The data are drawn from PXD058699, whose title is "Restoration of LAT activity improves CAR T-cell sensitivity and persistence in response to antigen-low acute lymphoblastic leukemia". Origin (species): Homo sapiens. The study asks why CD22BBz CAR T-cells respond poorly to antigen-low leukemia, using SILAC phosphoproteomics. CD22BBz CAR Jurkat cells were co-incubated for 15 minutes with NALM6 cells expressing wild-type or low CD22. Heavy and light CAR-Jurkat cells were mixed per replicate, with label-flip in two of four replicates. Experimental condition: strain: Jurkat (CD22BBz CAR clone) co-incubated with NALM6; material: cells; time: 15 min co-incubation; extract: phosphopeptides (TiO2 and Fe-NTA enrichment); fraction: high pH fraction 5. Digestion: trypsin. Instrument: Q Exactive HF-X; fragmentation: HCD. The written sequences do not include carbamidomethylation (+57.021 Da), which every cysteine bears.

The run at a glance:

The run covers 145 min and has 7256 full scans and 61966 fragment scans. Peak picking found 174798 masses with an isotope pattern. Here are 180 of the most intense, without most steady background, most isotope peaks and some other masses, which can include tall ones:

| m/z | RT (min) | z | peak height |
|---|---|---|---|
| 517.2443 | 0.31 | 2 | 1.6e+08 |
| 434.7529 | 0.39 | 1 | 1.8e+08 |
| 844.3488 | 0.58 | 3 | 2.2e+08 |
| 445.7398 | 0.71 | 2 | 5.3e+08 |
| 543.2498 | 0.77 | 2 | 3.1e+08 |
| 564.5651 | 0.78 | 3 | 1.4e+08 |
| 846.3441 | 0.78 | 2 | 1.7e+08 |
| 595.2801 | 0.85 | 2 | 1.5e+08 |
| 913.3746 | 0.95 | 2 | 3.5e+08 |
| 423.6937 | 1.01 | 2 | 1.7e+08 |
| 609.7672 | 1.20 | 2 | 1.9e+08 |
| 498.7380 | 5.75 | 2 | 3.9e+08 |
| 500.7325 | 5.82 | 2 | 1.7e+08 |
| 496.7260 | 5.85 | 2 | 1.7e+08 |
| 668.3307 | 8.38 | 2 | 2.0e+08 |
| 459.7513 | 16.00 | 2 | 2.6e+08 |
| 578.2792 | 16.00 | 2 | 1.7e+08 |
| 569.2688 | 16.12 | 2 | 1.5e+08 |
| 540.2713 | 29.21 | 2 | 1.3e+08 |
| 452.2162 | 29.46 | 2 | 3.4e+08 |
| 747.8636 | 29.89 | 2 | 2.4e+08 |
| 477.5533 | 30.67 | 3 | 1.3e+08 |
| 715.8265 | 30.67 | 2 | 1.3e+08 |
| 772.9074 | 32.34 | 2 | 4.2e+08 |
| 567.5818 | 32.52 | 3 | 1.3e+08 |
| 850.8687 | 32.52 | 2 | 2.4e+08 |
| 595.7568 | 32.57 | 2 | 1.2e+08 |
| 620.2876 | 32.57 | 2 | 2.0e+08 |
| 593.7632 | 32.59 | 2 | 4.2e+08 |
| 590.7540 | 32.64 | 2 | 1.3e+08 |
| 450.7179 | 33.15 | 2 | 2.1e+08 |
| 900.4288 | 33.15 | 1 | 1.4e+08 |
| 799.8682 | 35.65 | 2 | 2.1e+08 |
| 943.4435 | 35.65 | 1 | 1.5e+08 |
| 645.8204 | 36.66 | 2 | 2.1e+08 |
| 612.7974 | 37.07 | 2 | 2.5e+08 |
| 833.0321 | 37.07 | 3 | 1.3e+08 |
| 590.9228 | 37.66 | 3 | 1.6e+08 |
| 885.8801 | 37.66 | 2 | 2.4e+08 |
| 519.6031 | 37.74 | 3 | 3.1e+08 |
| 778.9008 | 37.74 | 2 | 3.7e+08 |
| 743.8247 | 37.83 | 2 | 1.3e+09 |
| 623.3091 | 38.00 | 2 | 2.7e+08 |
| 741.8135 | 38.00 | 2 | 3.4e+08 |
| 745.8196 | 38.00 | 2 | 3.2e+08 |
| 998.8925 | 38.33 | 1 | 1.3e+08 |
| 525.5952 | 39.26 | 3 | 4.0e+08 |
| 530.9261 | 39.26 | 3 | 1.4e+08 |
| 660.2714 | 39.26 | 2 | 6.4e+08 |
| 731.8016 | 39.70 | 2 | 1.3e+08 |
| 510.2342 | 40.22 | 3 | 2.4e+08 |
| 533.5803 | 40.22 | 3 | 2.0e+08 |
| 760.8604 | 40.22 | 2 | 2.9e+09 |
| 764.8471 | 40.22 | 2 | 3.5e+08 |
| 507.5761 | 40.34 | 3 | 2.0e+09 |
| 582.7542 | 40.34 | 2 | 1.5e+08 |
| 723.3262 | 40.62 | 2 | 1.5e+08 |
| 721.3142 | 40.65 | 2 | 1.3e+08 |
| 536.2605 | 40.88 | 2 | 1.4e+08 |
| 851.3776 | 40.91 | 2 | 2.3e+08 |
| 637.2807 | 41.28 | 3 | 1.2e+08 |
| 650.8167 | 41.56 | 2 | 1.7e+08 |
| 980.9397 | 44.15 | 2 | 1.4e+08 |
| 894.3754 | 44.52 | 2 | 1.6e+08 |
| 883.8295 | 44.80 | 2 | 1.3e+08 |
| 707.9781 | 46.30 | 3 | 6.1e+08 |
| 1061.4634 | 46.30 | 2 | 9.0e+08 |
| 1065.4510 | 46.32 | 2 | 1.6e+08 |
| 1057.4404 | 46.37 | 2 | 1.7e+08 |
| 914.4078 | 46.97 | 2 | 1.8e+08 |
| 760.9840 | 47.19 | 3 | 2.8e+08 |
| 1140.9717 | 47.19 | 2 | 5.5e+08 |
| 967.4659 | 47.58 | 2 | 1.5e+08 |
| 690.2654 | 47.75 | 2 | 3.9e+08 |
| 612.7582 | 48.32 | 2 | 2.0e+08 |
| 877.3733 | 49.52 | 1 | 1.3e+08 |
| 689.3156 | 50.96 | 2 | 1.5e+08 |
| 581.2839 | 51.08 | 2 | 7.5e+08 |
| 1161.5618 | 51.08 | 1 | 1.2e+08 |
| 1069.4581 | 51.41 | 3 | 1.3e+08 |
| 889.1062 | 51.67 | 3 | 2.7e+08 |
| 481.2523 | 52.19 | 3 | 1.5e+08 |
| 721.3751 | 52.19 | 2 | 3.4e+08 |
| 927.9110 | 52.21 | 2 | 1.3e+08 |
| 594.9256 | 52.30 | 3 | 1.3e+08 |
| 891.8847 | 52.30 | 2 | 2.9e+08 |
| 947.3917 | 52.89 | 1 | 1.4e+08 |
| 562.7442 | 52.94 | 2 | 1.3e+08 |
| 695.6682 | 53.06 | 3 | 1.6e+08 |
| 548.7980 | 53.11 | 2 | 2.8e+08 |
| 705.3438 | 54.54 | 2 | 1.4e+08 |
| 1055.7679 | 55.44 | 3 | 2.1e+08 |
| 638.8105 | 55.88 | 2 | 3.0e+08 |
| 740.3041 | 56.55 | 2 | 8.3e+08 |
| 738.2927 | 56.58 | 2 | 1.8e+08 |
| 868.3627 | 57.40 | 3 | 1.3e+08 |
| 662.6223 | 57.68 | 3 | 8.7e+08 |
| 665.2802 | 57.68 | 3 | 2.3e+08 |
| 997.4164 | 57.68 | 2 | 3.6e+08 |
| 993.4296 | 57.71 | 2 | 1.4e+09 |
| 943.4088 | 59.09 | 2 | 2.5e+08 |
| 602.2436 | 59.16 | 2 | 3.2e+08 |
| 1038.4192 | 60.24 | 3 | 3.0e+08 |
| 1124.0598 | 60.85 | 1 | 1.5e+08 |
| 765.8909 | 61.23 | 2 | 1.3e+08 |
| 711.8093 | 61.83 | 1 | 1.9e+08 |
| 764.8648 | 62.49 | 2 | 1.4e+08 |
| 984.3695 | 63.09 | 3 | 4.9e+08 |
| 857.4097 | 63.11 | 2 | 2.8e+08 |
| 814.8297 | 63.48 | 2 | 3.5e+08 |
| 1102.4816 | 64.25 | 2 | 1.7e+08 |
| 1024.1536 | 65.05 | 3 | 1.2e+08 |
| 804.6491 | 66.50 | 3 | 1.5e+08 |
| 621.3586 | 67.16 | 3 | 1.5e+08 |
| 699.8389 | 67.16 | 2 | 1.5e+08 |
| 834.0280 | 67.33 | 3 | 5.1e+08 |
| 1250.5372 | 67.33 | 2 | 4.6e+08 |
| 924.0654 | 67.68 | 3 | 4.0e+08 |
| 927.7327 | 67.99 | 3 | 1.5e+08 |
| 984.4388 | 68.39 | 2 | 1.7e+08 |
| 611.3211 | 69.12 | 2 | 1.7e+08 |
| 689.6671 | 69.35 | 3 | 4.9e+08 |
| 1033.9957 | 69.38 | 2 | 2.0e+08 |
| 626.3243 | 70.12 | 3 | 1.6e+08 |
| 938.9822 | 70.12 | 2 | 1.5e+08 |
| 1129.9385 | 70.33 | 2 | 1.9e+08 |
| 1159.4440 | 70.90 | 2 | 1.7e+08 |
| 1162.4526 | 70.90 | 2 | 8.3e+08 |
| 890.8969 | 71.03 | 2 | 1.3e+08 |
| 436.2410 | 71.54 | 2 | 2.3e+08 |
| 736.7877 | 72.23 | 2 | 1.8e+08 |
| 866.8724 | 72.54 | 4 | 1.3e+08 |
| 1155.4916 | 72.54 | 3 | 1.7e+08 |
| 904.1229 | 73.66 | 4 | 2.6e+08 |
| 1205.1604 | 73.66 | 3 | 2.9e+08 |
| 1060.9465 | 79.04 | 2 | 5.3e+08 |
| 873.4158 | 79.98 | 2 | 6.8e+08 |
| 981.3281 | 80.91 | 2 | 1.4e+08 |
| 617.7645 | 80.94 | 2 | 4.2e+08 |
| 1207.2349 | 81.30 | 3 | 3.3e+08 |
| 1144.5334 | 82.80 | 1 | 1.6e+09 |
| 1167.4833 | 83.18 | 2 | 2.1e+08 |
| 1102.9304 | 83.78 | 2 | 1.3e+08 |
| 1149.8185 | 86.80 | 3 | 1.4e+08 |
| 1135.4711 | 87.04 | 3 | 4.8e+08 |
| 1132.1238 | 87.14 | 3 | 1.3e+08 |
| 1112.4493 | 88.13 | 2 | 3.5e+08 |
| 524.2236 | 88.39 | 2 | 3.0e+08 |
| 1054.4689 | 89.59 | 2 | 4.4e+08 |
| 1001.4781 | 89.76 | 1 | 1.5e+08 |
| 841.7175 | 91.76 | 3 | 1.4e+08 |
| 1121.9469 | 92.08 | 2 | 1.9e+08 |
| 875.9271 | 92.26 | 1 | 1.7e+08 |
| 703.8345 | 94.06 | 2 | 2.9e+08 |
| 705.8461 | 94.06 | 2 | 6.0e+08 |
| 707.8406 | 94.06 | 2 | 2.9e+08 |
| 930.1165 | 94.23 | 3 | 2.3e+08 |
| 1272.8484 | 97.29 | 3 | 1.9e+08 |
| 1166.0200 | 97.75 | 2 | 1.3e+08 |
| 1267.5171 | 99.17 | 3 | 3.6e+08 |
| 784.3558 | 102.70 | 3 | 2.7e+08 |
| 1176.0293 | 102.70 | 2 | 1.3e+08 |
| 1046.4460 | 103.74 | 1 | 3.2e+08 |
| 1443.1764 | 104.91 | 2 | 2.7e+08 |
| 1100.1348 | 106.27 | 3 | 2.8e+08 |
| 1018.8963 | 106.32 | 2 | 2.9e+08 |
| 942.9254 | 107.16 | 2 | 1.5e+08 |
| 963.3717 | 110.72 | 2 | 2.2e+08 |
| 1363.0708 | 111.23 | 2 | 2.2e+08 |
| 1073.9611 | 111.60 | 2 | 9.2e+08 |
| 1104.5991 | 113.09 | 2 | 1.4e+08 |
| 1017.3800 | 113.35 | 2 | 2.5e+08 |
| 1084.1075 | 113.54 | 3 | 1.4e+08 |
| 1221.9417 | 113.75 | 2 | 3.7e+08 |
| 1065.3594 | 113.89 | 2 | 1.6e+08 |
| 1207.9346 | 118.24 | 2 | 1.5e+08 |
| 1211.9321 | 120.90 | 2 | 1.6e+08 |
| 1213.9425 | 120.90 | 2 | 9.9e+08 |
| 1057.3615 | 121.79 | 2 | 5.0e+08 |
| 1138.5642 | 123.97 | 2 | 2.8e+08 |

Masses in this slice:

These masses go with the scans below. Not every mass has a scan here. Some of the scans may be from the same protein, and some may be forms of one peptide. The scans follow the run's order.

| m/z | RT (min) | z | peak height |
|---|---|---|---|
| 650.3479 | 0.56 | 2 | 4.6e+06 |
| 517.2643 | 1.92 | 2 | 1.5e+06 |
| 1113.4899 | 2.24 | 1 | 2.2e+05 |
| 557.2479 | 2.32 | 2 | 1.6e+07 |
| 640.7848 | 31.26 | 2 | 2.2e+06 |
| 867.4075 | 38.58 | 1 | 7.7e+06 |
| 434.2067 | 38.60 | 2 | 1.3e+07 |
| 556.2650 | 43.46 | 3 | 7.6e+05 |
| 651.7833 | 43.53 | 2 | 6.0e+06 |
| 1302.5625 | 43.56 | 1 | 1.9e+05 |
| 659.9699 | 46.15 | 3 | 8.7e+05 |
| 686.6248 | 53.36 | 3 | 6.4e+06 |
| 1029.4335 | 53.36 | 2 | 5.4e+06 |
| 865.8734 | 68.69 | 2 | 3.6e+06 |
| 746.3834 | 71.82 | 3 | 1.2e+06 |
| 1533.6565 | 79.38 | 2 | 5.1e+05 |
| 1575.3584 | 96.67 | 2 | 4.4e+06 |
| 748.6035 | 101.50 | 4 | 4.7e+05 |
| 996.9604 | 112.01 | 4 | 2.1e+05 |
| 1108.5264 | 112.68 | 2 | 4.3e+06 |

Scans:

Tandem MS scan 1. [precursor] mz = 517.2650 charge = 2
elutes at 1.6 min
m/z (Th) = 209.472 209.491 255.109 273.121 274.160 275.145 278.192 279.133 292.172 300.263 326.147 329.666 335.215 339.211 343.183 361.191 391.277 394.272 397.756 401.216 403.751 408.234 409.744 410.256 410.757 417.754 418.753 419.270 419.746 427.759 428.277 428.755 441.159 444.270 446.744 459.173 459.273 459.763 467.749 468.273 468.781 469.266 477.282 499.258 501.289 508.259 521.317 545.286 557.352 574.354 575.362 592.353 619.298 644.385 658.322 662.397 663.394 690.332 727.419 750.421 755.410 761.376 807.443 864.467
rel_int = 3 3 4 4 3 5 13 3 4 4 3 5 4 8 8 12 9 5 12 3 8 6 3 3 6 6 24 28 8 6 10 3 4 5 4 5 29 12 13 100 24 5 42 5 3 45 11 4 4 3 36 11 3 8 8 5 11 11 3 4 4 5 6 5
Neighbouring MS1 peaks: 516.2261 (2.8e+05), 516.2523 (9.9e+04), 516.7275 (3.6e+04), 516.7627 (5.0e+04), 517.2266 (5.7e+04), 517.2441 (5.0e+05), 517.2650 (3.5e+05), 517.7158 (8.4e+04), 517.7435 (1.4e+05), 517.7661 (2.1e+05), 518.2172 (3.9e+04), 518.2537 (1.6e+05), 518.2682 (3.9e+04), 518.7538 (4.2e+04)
Hits:
1) ER(+6.02)S(+79.97)PSPLR(+6.02), 0.99
Annotated peaks:
  391.277 y(3)
  575.362 y(5)
  292.172 b(2)
  459.173 b(3)
  557.352 y(5)-H2O
  644.385 y(6)-H3PO4
  403.751 y(7)-H3PO4^2+
  274.160 b(2)-H2O
  275.145 b(2)-NH3
  361.191 b(3)-H3PO4
  441.159 b(3)-H2O
  545.286 b(5)-H3PO4
  755.410 b(7)-H3PO4
  468.273 p-H3PO4^2+
  508.259 p-H2O^2+

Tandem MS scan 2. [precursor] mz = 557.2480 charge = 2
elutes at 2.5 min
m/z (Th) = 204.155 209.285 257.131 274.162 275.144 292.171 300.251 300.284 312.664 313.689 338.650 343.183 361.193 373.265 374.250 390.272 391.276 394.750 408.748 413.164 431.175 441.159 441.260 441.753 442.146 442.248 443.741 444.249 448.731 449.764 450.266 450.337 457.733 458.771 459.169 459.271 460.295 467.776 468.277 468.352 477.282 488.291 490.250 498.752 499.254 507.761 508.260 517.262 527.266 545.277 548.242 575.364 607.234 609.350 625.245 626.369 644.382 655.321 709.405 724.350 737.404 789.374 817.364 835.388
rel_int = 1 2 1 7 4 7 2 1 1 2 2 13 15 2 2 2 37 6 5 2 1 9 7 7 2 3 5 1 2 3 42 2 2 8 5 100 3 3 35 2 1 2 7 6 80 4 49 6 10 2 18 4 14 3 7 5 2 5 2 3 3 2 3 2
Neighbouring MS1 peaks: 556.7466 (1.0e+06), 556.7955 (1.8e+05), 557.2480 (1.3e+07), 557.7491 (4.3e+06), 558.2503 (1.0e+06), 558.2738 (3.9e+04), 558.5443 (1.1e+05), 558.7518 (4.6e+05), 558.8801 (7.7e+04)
Against scan 1, this peptide measures about 79.97 Da heavier. Recurring here: that scan's b(2), b(3) and y(3). Moved by the same mass: that scan's y(5) to 655.321.
Hits:
1) ER(+6.02)S(+79.97)PS(+79.97)PLR(+6.02), 0.99
Annotated peaks:
  391.276 y(3)
  655.321 y(5)
  292.171 b(2)
  459.169 b(3)
  373.265 y(3)-H2O
  374.250 y(3)-NH3
  460.295 y(4)-H3PO4
  724.350 y(6)-H3PO4
  443.741 y(7)-H3PO4^2+
  274.162 b(2)-H2O
  275.144 b(2)-NH3
  361.193 b(3)-H3PO4
  441.159 b(3)-H2O
  442.146 b(3)-NH3
  625.245 b(5)-H3PO4
  835.388 b(7)-H3PO4
  431.175 a(3)
  508.260 p-H3PO4^2+
  548.242 p-H2O^2+

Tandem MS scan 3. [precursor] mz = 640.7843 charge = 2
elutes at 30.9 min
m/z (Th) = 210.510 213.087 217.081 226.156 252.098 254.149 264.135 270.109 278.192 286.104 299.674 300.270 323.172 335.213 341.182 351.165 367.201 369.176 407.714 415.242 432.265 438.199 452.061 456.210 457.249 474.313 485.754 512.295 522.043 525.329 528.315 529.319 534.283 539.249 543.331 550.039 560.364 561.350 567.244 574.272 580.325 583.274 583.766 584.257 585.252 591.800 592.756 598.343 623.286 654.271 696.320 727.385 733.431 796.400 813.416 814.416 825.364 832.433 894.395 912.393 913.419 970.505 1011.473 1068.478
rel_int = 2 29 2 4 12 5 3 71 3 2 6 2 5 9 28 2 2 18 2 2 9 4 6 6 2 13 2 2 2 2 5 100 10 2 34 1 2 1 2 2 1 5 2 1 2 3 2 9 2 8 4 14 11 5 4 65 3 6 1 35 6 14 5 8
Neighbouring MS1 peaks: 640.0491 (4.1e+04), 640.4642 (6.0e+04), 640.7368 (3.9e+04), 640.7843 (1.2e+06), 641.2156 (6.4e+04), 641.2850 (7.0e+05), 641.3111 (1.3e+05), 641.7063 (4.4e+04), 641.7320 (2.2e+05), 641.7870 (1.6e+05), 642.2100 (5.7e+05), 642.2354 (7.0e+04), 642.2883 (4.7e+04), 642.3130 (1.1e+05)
Hits:
1) DPGVSES(+79.97)PPPGR(+6.02), 0.99
Annotated peaks:
  335.213 y(3)
  432.265 y(4)
  529.319 y(5)
  696.320 y(6)
  825.364 y(7)
  912.393 y(8)
  1011.473 y(9)
  1068.478 y(10)
  583.274 y(11)^2+
  213.087 b(2)
  270.109 b(3)
  369.176 b(4)
  456.210 b(5)
  585.252 b(6)
  415.242 y(4)-NH3
  512.295 y(5)-NH3
  598.343 y(6)-H3PO4
  299.674 y(6)-H3PO4^2+
  727.385 y(7)-H3PO4
  814.416 y(8)-H3PO4
  894.395 y(8)-H2O
  407.714 y(8)-H3PO4^2+
  457.249 y(9)-H3PO4^2+
  970.505 y(10)-H3PO4
  485.754 y(10)-H3PO4^2+
  534.283 y(11)-H3PO4^2+
  574.272 y(11)-H2O^2+
  252.098 b(3)-H2O
  351.165 b(4)-H2O
  438.199 b(5)-H2O
  567.244 b(6)-H2O
  654.271 b(7)-H3PO4
  341.182 a(4)
  591.800 p-H3PO4^2+
  217.081 internal SE
  254.149 internal PGV

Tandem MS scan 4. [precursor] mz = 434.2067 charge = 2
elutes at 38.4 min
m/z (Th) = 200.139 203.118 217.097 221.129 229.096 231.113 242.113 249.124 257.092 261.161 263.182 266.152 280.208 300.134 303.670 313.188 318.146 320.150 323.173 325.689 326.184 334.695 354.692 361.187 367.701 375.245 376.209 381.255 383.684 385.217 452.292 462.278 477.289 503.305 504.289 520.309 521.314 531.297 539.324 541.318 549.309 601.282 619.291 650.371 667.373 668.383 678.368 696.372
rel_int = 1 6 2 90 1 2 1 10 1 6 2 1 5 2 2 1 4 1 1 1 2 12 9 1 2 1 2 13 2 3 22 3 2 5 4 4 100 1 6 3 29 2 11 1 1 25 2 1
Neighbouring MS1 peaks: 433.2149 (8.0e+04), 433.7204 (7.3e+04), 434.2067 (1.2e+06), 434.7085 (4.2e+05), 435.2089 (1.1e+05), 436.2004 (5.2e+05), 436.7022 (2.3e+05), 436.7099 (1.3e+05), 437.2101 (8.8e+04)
Hits:
1) TFS(+79.97)ATVR(+6.02), 0.99
Annotated peaks:
  280.208 y(2)
  381.255 y(3)
  452.292 y(4)
  619.291 y(5)
  383.684 y(6)^2+
  249.124 b(2)
  263.182 y(2)-NH3
  521.314 y(5)-H3PO4
  601.282 y(5)-H2O
  261.161 y(5)-H3PO4^2+
  668.383 y(6)-H3PO4
  334.695 y(6)-H3PO4^2+
  231.113 b(2)-H2O
  318.146 b(3)-H3PO4
  221.129 a(2)
  385.217 p-H3PO4^2+

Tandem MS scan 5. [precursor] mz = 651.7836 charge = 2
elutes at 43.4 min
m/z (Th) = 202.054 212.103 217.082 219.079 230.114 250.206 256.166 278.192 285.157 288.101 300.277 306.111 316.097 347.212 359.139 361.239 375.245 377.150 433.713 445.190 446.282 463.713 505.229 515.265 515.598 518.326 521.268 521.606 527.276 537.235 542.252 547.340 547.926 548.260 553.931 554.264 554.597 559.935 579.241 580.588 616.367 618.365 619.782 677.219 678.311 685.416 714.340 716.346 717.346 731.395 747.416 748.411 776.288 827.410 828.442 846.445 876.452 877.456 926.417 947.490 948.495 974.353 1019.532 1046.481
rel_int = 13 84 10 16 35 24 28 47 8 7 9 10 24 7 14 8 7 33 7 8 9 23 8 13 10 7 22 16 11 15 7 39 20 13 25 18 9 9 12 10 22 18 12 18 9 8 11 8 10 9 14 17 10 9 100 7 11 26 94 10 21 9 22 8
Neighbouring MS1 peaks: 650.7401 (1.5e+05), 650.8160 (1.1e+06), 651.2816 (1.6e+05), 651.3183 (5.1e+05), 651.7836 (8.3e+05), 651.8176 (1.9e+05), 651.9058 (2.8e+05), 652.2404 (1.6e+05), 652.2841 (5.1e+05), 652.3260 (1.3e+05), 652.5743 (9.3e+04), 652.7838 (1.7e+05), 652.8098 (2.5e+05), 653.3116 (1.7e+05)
Hits:
1) ASAM(+15.99)PDS(+79.97)PAEVK(+4.03), 0.99
Annotated peaks:
  250.206 y(2)
  547.340 y(5)
  714.340 y(6)
  926.417 y(8)
  463.713 y(8)^2+
  537.235 y(9)^2+
  230.114 b(3)
  377.150 b(4)
  361.239 y(3)-H2O
  616.367 y(6)-H3PO4
  731.395 y(7)-H3PO4
  828.442 y(8)-H3PO4
  505.229 y(9)-CH4SO^2+
  212.103 b(3)-H2O
  359.139 b(4)-H2O
  619.782 p-CH4SO^2+
  219.079 internal AM(+15.99)
  288.101 internal SAM(+15.99)-H2O
  306.111 internal SAM(+15.99)
  677.219 internal PDS(+79.97)PAE

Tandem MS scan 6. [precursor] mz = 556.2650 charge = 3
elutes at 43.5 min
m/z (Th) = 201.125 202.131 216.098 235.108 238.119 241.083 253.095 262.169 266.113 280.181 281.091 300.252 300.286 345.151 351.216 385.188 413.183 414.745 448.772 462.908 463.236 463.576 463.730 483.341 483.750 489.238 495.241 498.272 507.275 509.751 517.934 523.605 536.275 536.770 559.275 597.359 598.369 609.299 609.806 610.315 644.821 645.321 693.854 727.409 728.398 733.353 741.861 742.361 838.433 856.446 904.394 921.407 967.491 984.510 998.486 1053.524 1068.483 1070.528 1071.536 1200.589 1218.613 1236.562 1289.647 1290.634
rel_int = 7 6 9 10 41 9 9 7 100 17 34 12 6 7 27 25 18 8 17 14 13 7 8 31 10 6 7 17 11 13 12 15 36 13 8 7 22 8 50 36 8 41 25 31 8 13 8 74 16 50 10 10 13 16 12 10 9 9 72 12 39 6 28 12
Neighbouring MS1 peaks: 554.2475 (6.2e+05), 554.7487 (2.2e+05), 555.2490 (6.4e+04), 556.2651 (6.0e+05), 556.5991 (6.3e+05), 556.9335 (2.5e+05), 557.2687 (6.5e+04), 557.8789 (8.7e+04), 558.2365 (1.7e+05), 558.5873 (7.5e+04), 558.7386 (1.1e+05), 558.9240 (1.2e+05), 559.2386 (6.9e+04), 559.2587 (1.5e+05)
Hits:
1) LS(+79.97)PAFSQEEDK(+4.03)AEK(+4.03), 0.99
Annotated peaks:
  280.181 y(2)
  351.216 y(3)
  483.341 y(4)
  598.369 y(5)
  727.409 y(6)
  856.446 y(7)
  984.510 y(8)
  1071.536 y(9)
  536.275 y(9)^2+
  1218.613 y(10)
  609.806 y(10)^2+
  1289.647 y(11)
  645.321 y(11)^2+
  693.854 y(12)^2+
  462.908 y(12)^3+
  281.091 b(2)
  262.169 y(2)-H2O
  838.433 y(7)-H2O
  967.491 y(8)-NH3
  483.750 y(8)-H2O^2+
  1053.524 y(9)-H2O
  1200.589 y(10)-H2O
  498.272 b(5)-H3PO4
  253.095 a(2)
  523.605 p-H3PO4^3+
  216.098 internal SQ
  235.108 internal FS

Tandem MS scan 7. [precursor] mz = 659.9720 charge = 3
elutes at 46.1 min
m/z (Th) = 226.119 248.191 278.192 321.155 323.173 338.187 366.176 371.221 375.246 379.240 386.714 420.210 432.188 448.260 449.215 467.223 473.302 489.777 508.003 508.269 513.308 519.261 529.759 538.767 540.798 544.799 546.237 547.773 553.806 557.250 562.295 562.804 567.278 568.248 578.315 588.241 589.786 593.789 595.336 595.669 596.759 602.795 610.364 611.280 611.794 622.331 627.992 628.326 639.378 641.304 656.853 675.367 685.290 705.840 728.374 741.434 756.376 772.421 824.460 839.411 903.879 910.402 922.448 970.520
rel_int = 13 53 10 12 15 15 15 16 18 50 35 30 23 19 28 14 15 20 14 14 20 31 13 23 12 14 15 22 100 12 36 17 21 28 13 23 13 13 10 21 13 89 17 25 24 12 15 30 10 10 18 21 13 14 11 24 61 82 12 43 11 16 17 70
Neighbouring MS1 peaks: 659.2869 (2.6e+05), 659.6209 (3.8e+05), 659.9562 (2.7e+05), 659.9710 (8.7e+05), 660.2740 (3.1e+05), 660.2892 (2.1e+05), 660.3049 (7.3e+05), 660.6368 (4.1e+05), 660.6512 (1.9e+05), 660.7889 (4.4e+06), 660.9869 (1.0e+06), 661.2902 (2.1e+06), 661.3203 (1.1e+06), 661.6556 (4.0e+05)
Hits:
1) YS(+79.97)PSNGPPQPTPPPHYR(+6.02), 0.30
2) YSPS(+79.97)NGPPQPTPPPHYR(+6.02), 0.15
Annotated peaks for the leading candidate:
  578.315 y(4)
  675.367 y(5)
  338.187 y(5)^2+
  772.421 y(6)
  386.714 y(6)^2+
  970.520 y(8)
  588.241 b(6)-H3PO4
  685.290 b(7)-H3PO4
  910.402 b(9)-H3PO4

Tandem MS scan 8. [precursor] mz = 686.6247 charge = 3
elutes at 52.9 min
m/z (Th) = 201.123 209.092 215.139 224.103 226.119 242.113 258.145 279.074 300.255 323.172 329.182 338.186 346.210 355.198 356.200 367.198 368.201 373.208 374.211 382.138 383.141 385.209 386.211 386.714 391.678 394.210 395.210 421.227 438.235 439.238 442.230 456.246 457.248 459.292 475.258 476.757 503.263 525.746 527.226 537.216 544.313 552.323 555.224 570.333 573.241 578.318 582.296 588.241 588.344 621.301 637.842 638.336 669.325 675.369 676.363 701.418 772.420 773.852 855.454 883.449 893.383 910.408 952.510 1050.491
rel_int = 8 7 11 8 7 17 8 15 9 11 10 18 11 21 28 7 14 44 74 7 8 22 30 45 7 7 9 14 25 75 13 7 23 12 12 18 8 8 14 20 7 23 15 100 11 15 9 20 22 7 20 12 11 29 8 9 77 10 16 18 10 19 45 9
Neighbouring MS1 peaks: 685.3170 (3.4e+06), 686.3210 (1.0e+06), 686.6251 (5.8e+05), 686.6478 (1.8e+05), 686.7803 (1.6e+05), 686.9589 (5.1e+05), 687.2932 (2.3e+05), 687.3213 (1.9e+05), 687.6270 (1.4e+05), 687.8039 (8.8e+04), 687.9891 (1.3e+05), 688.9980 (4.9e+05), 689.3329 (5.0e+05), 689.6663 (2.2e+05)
Hits:
1) YS(+79.97)PSNGPPQPT(+79.97)PPPHYR(+6.02), 0.65
2) YSPS(+79.97)NGPPQPT(+79.97)PPPHYR(+6.02), 0.25
Annotated peaks for the leading candidate:
  578.318 y(4)
  675.369 y(5)
  338.186 y(5)^2+
  772.420 y(6)
  386.714 y(6)^2+
  1050.491 y(8)
  525.746 y(8)^2+
  855.454 y(7)-H3PO4
  952.510 y(8)-H3PO4
  476.757 y(8)-H3PO4^2+
  637.842 y(11)-H3PO4^2+
  588.241 b(6)-H3PO4
  910.408 b(9)-H3PO4
  323.172 internal PPQ

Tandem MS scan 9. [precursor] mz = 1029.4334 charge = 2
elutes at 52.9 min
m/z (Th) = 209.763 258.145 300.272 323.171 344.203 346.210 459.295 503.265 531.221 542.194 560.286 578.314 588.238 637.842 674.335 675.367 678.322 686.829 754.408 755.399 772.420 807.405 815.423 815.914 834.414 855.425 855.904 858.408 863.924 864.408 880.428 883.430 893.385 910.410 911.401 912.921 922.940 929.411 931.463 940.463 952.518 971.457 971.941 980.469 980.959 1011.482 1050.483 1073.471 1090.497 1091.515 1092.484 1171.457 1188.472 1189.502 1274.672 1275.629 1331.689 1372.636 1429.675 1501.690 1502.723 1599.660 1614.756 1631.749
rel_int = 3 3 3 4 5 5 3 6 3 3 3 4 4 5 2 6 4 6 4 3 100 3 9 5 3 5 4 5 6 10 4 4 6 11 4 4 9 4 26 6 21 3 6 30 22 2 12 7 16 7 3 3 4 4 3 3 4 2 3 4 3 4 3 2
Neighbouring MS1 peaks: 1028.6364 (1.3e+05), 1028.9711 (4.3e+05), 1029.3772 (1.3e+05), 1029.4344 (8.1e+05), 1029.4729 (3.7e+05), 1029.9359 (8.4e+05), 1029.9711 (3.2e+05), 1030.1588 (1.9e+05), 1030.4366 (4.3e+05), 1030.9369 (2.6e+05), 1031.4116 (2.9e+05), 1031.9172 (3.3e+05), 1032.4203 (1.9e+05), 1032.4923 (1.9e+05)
Hits:
1) YS(+79.97)PSNGPPQPT(+79.97)PPPHYR(+6.02), 0.99
Annotated peaks:
  344.203 y(2)
  578.314 y(4)
  675.367 y(5)
  772.420 y(6)
  1050.483 y(8)
  686.829 y(11)^2+
  1429.675 y(12)
  864.408 y(15)^2+
  755.399 y(6)-NH3
  952.518 y(8)-H3PO4
  1274.672 y(11)-H3PO4
  637.842 y(11)-H3PO4^2+
  678.322 y(11)-NH3^2+
  1331.689 y(12)-H3PO4
  815.423 y(15)-H3PO4^2+
  531.221 b(5)-H3PO4
  588.238 b(6)-H3PO4
  910.410 b(9)-H3PO4
  1188.472 b(11)-H3PO4
  323.171 internal PPQ

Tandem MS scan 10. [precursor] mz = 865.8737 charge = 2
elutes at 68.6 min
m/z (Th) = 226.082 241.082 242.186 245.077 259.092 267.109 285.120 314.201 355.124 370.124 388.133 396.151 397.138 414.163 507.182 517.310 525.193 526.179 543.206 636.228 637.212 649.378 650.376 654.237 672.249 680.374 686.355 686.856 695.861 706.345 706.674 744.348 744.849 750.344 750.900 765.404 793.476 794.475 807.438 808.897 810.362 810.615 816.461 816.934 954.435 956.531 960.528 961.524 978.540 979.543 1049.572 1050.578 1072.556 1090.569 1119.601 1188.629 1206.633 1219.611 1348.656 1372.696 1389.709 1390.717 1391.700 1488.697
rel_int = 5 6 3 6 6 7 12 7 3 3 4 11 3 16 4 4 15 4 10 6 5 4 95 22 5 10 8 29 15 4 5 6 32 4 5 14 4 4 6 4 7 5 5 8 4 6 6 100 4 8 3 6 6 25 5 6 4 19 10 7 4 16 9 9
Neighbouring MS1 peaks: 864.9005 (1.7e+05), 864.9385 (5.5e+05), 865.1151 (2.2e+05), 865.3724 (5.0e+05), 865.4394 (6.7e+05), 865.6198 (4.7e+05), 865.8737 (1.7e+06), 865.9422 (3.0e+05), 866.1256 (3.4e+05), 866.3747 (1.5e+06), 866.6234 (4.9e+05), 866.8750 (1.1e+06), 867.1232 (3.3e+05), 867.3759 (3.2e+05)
Hits:
1) S(+79.97)SQEEEPVDPQLMR(+6.02), 0.65
2) SS(+79.97)QEEEPVDPQLMR(+6.02), 0.25
Annotated peaks for the leading candidate:
  650.376 y(5)
  765.404 y(6)
  961.524 y(8)
  1090.569 y(9)
  1219.611 y(10)
  1348.656 y(11)
  1072.556 y(9)-H2O
  285.120 b(3)-H3PO4
  414.163 b(4)-H3PO4
  543.206 b(5)-H3PO4
  672.249 b(6)-H3PO4
  241.082 internal EE-H2O
  259.092 internal EE
  370.124 internal EEE-H2O
  388.133 internal EEE

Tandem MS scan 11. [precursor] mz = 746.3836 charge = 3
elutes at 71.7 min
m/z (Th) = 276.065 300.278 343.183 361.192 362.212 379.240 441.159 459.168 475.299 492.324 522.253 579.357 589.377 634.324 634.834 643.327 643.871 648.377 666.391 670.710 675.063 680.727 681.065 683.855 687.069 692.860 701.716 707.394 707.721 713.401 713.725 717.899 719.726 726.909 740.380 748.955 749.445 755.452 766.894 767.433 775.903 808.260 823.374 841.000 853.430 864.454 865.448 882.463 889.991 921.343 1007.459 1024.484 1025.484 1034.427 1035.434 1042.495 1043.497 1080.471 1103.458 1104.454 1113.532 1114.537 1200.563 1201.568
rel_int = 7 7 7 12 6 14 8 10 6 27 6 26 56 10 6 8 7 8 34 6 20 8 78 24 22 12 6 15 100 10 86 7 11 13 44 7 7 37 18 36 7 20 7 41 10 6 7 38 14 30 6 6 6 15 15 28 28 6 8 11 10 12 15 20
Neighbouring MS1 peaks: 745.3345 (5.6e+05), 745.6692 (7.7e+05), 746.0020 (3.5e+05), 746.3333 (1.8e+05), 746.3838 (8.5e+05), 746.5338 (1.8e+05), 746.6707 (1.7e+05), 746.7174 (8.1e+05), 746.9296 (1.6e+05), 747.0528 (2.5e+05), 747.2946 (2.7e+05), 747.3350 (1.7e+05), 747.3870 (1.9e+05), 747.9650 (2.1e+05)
Hits:
1) ER(+6.02)S(+79.97)PSPLR(+6.02)GNVVPS(+79.97)PLPTR(+6.02), 0.90
Annotated peaks:
  379.240 y(3)
  492.324 y(4)
  589.377 y(5)
  853.430 y(7)
  889.991 y(16)^2+
  459.168 b(3)
  643.327 b(11)^2+
  692.860 b(12)^2+
  362.212 y(3)-NH3
  475.299 y(4)-NH3
  755.452 y(7)-H3PO4
  748.955 y(14)-H3PO4^2+
  841.000 y(16)-H3PO4^2+
  361.192 b(3)-H3PO4
  441.159 b(3)-H2O
  634.324 b(11)-H2O^2+
  643.871 b(12)-H3PO4^2+
  683.855 b(12)-H2O^2+
  775.903 b(14)-H3PO4^2+
  713.725 p-H3PO4^3+
  740.380 p-H2O^3+

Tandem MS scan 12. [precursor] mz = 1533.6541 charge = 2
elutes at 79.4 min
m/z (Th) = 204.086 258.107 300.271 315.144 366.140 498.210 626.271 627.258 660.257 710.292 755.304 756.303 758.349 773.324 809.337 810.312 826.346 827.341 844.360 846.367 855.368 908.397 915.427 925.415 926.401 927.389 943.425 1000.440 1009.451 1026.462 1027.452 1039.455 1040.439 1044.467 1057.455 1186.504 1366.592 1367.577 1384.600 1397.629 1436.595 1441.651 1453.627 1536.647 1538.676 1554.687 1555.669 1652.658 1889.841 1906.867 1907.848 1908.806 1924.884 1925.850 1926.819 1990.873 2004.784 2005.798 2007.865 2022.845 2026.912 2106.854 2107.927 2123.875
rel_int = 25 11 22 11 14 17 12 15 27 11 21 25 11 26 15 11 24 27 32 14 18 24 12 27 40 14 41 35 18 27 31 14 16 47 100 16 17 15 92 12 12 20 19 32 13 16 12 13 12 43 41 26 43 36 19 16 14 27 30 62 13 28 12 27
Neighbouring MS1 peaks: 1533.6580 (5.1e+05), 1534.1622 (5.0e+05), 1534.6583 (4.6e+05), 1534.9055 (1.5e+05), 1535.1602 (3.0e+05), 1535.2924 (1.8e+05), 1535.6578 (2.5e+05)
Hits:
1) ANGSWQEAVTPSSVTS(+79.97)PTEGPGSVHSDTSN, 0.90
Annotated peaks:
  660.257 y(6)
  846.367 y(8)
  1000.440 y(10)
  1057.455 y(11)
  1186.504 y(12)
  1384.600 y(14)
  1652.658 y(16)
  2022.845 y(20)
  2123.875 y(21)
  773.324 b(7)
  844.360 b(8)
  943.425 b(9)
  1044.467 b(10)
  1039.455 y(11)-H2O
  1040.439 y(11)-NH3
  1366.592 y(14)-H2O
  1367.577 y(14)-NH3
  1453.627 y(15)-H3PO4
  1554.687 y(16)-H3PO4
  1924.884 y(20)-H3PO4
  2004.784 y(20)-H2O
  2005.798 y(20)-NH3
  2106.854 y(21)-NH3
  498.210 b(5)-H2O
  626.271 b(6)-H2O
  627.258 b(6)-NH3
  755.304 b(7)-H2O
  756.303 b(7)-NH3
  826.346 b(8)-H2O
  827.341 b(8)-NH3
  925.415 b(9)-H2O
  926.401 b(9)-NH3
  1026.462 b(10)-H2O
  1027.452 b(10)-NH3
  1397.629 b(14)-NH3
  915.427 a(9)
  258.107 internal QE
  315.144 internal WQ

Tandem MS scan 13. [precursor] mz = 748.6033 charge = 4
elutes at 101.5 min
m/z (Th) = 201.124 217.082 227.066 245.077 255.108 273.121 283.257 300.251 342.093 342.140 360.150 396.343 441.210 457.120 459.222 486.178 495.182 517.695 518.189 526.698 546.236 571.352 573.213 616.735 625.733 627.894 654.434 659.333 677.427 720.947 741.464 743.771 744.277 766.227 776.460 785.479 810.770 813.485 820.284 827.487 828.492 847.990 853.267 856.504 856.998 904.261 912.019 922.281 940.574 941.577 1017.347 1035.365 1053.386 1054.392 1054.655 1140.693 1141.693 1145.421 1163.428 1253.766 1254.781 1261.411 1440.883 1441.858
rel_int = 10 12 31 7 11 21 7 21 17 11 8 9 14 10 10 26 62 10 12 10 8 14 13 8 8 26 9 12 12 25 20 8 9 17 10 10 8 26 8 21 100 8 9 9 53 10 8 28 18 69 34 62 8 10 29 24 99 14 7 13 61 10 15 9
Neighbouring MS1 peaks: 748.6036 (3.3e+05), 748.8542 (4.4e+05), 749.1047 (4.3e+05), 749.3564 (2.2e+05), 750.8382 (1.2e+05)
Hits:
1) EDDDGDHSS(+79.97)LQSGQSVISLLSSEELK(+4.03)K(+4.03), 0.55
2) EDDDGDHS(+79.97)SLQSGQSVISLLSSEELK(+4.03)K(+4.03), 0.35
3) EDDDGDHSSLQS(+79.97)GQSVISLLSSEELK(+4.03)K(+4.03), 0.10
Annotated peaks for the leading candidate:
  283.257 y(2)
  396.343 y(3)
  654.434 y(5)
  741.464 y(6)
  828.492 y(7)
  941.577 y(8)
  1054.655 y(9)
  1141.693 y(10)
  571.352 y(10)^2+
  1254.781 y(11)
  627.894 y(11)^2+
  677.427 y(12)^2+
  1440.883 y(13)
  720.947 y(13)^2+
  813.485 y(15)^2+
  856.998 y(16)^2+
  245.077 b(2)
  776.460 y(14)-NH3^2+
  847.990 y(16)-H2O^2+
  912.019 y(17)-H2O^2+
  227.066 b(2)-H2O
  342.093 b(3)-H2O
  457.120 b(4)-H2O
  766.227 b(7)-H2O
  853.267 b(8)-H2O
  1053.386 b(10)-H3PO4
  1261.411 b(11)-H2O
  810.770 b(15)-H2O^2+
  217.082 a(2)
  201.124 internal IS
  255.108 internal QSG-H2O
  273.121 internal QSG
  360.150 internal SGQS
  1054.392 b(10)-H3PO4 13C

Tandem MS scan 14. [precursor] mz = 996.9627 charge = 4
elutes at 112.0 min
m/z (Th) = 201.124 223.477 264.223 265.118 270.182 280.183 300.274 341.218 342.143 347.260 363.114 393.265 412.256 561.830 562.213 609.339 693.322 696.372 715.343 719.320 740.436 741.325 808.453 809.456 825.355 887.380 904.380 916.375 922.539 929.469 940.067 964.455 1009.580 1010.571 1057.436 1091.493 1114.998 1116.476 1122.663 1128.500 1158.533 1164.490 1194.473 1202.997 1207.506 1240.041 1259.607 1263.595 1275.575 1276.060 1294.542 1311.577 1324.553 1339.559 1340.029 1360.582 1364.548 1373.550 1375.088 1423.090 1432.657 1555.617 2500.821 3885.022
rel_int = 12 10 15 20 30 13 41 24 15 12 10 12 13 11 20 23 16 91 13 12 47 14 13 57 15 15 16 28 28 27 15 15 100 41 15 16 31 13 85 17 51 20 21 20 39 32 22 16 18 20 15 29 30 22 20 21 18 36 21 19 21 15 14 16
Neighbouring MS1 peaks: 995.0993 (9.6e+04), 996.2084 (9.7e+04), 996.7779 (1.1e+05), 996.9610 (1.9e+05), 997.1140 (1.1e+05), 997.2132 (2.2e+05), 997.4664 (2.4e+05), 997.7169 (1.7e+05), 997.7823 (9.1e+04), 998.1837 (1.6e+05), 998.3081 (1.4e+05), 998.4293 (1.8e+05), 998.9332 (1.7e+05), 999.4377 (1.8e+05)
Hits:
1) EYTEGLTEAK(+4.03)EDDDGDHSS(+79.97)LQSGQSVISLLSSEELK(+4.03), 0.25
2) EYTEGLTEAK(+4.03)EDDDGDHS(+79.97)SLQSGQSVISLLSSEELK(+4.03), 0.25
3) EYT(+79.97)EGLTEAK(+4.03)EDDDGDHSSLQSGQSVISLLSSEELK(+4.03), 0.10
4) EYTEGLTEAK(+4.03)EDDDGDHSSLQS(+79.97)GQSVISLLSSEELK(+4.03), 0.10
Annotated peaks for the leading candidate:
  264.223 y(2)
  393.265 y(3)
  609.339 y(5)
  696.372 y(6)
  809.456 y(7)
  922.539 y(8)
  1009.580 y(9)
  1122.663 y(10)
  561.830 y(10)^2+
  1202.997 b(21)^2+
  562.213 b(5)-H2O
  1194.473 b(21)-NH3^2+
  1373.550 b(25)-H2O^2+
  1423.090 b(26)-H2O^2+
  265.118 a(2)

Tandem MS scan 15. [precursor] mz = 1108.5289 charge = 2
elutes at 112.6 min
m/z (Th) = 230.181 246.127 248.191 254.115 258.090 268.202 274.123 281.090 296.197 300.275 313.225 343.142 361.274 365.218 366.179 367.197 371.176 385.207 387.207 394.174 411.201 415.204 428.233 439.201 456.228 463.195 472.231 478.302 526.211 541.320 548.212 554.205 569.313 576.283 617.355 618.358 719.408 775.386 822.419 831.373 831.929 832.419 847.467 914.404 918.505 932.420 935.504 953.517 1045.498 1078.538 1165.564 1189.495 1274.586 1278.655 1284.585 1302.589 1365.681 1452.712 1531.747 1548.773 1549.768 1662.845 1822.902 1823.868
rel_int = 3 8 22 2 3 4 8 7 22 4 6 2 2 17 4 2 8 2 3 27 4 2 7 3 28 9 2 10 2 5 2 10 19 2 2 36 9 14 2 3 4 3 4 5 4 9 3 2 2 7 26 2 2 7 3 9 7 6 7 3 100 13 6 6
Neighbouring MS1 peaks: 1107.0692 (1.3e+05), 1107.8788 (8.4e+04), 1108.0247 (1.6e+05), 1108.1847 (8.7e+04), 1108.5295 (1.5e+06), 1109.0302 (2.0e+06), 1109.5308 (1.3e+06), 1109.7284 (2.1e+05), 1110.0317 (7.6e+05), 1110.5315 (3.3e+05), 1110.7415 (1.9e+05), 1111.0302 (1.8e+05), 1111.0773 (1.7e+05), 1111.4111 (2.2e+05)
Hits:
1) S(+79.97)LLCLPSSISCAQTPCIPK(+4.03), 0.99
Annotated peaks:
  248.191 y(2)
  361.274 y(3)
  618.358 y(5)
  719.408 y(6)
  847.467 y(7)
  918.505 y(8)
  1078.538 y(9)
  1165.564 y(10)
  1278.655 y(11)
  1365.681 y(12)
  1452.712 y(13)
  1549.768 y(14)
  775.386 y(14)^2+
  1662.845 y(15)
  831.929 y(15)^2+
  281.090 b(2)
  394.174 b(3)
  554.205 b(4)
  230.181 y(2)-H2O
  1531.747 y(14)-H2O
  296.197 b(3)-H3PO4
  456.228 b(4)-H3PO4
  569.313 b(5)-H3PO4
  953.517 b(9)-H3PO4
  366.179 a(3)
  526.211 a(4)
  246.127 internal LC-CO
  258.090 internal PC
  274.123 internal LC
  371.176 internal CLP
  385.207 internal LPSS
  387.207 internal LLC

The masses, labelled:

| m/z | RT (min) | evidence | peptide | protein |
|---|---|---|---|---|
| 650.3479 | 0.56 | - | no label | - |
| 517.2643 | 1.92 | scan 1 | ER(+6.02)S(+79.97)PSPLR(+6.02) | CARHSP1 |
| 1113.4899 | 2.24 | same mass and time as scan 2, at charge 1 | ER(+6.02)S(+79.97)PS(+79.97)PLR(+6.02) | CARHSP1 |
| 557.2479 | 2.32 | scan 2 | ER(+6.02)S(+79.97)PS(+79.97)PLR(+6.02) | CARHSP1 |
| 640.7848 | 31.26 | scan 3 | DPGVSES(+79.97)PPPGR(+6.02) | IL16 |
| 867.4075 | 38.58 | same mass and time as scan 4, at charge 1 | TFS(+79.97)ATVR(+6.02) | CARHSP1 |
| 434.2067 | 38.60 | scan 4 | TFS(+79.97)ATVR(+6.02) | CARHSP1 |
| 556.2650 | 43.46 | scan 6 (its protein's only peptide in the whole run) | LS(+79.97)PAFSQEEDK(+4.03)AEK(+4.03) | REV1 (rests on one peptide) |
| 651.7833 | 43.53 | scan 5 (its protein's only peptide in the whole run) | ASAM(+15.99)PDS(+79.97)PAEVK(+4.03) | CBFA2T3 (rests on one peptide) |
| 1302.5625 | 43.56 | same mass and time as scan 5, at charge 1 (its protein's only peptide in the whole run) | ASAM(+15.99)PDS(+79.97)PAEVK(+4.03) | CBFA2T3 (rests on one peptide) |
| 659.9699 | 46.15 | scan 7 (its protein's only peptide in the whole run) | YS(+79.97)PSNGPPQPTPPPHYR(+6.02) (only a guess) | CBFA2T3, if the peptide is right (rests on one peptide) |
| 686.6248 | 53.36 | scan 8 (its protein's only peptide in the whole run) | YS(+79.97)PSNGPPQPT(+79.97)PPPHYR(+6.02) (site uncertain) | CBFA2T3 (rests on one peptide) |
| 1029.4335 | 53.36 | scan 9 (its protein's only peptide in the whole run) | YS(+79.97)PSNGPPQPT(+79.97)PPPHYR(+6.02) | CBFA2T3 (rests on one peptide) |
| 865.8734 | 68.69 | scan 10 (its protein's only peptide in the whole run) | S(+79.97)SQEEEPVDPQLMR(+6.02) (site uncertain) | PBX2 (rests on one peptide) |
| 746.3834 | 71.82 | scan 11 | ER(+6.02)S(+79.97)PSPLR(+6.02)GNVVPS(+79.97)PLPTR(+6.02) | CARHSP1 |
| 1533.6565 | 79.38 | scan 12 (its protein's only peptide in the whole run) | ANGSWQEAVTPSSVTS(+79.97)PTEGPGSVHSDTSN | PBX2 (rests on one peptide) |
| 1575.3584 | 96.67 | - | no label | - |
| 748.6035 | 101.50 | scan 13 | EDDDGDHSS(+79.97)LQSGQSVISLLSSEELK(+4.03)K(+4.03) (site uncertain) | IL16 |
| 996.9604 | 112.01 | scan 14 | EYTEGLTEAK(+4.03)EDDDGDHSS(+79.97)LQSGQSVISLLSSEELK(+4.03) (only a guess) | IL16, if the peptide is right |
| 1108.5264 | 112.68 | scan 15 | S(+79.97)LLCLPSSISCAQTPCIPK(+4.03) | IL16 |

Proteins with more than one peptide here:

- Scans 1, 2, 4 and 11: 3 peptides of Calcium-regulated heat-stable protein 1 (CARHSP1, Q9Y2V2). These scans cover residues 28-46 and 50-56 of its 147 residues.
- Scans 3, 13 and 15: 3 peptides of Pro-interleukin-16 (IL16, Q14005). These scans cover residues 916-927, 1001-1019 and 1066-1092 of its 1332 residues. Scan 14 may belong here too.
- Scans 5, 8 and 9: 2 peptides of Protein CBFA2T3 (CBFA2T3, O75081). These scans cover residues 59-70 and 327-343 of its 653 residues. Scan 7 may belong here too.
- Scans 10 and 12: 2 peptides of Pre-B-cell leukemia transcription factor 2 (PBX2, P40425). These scans cover residues 104-117 and 401-430 of its 430 residues.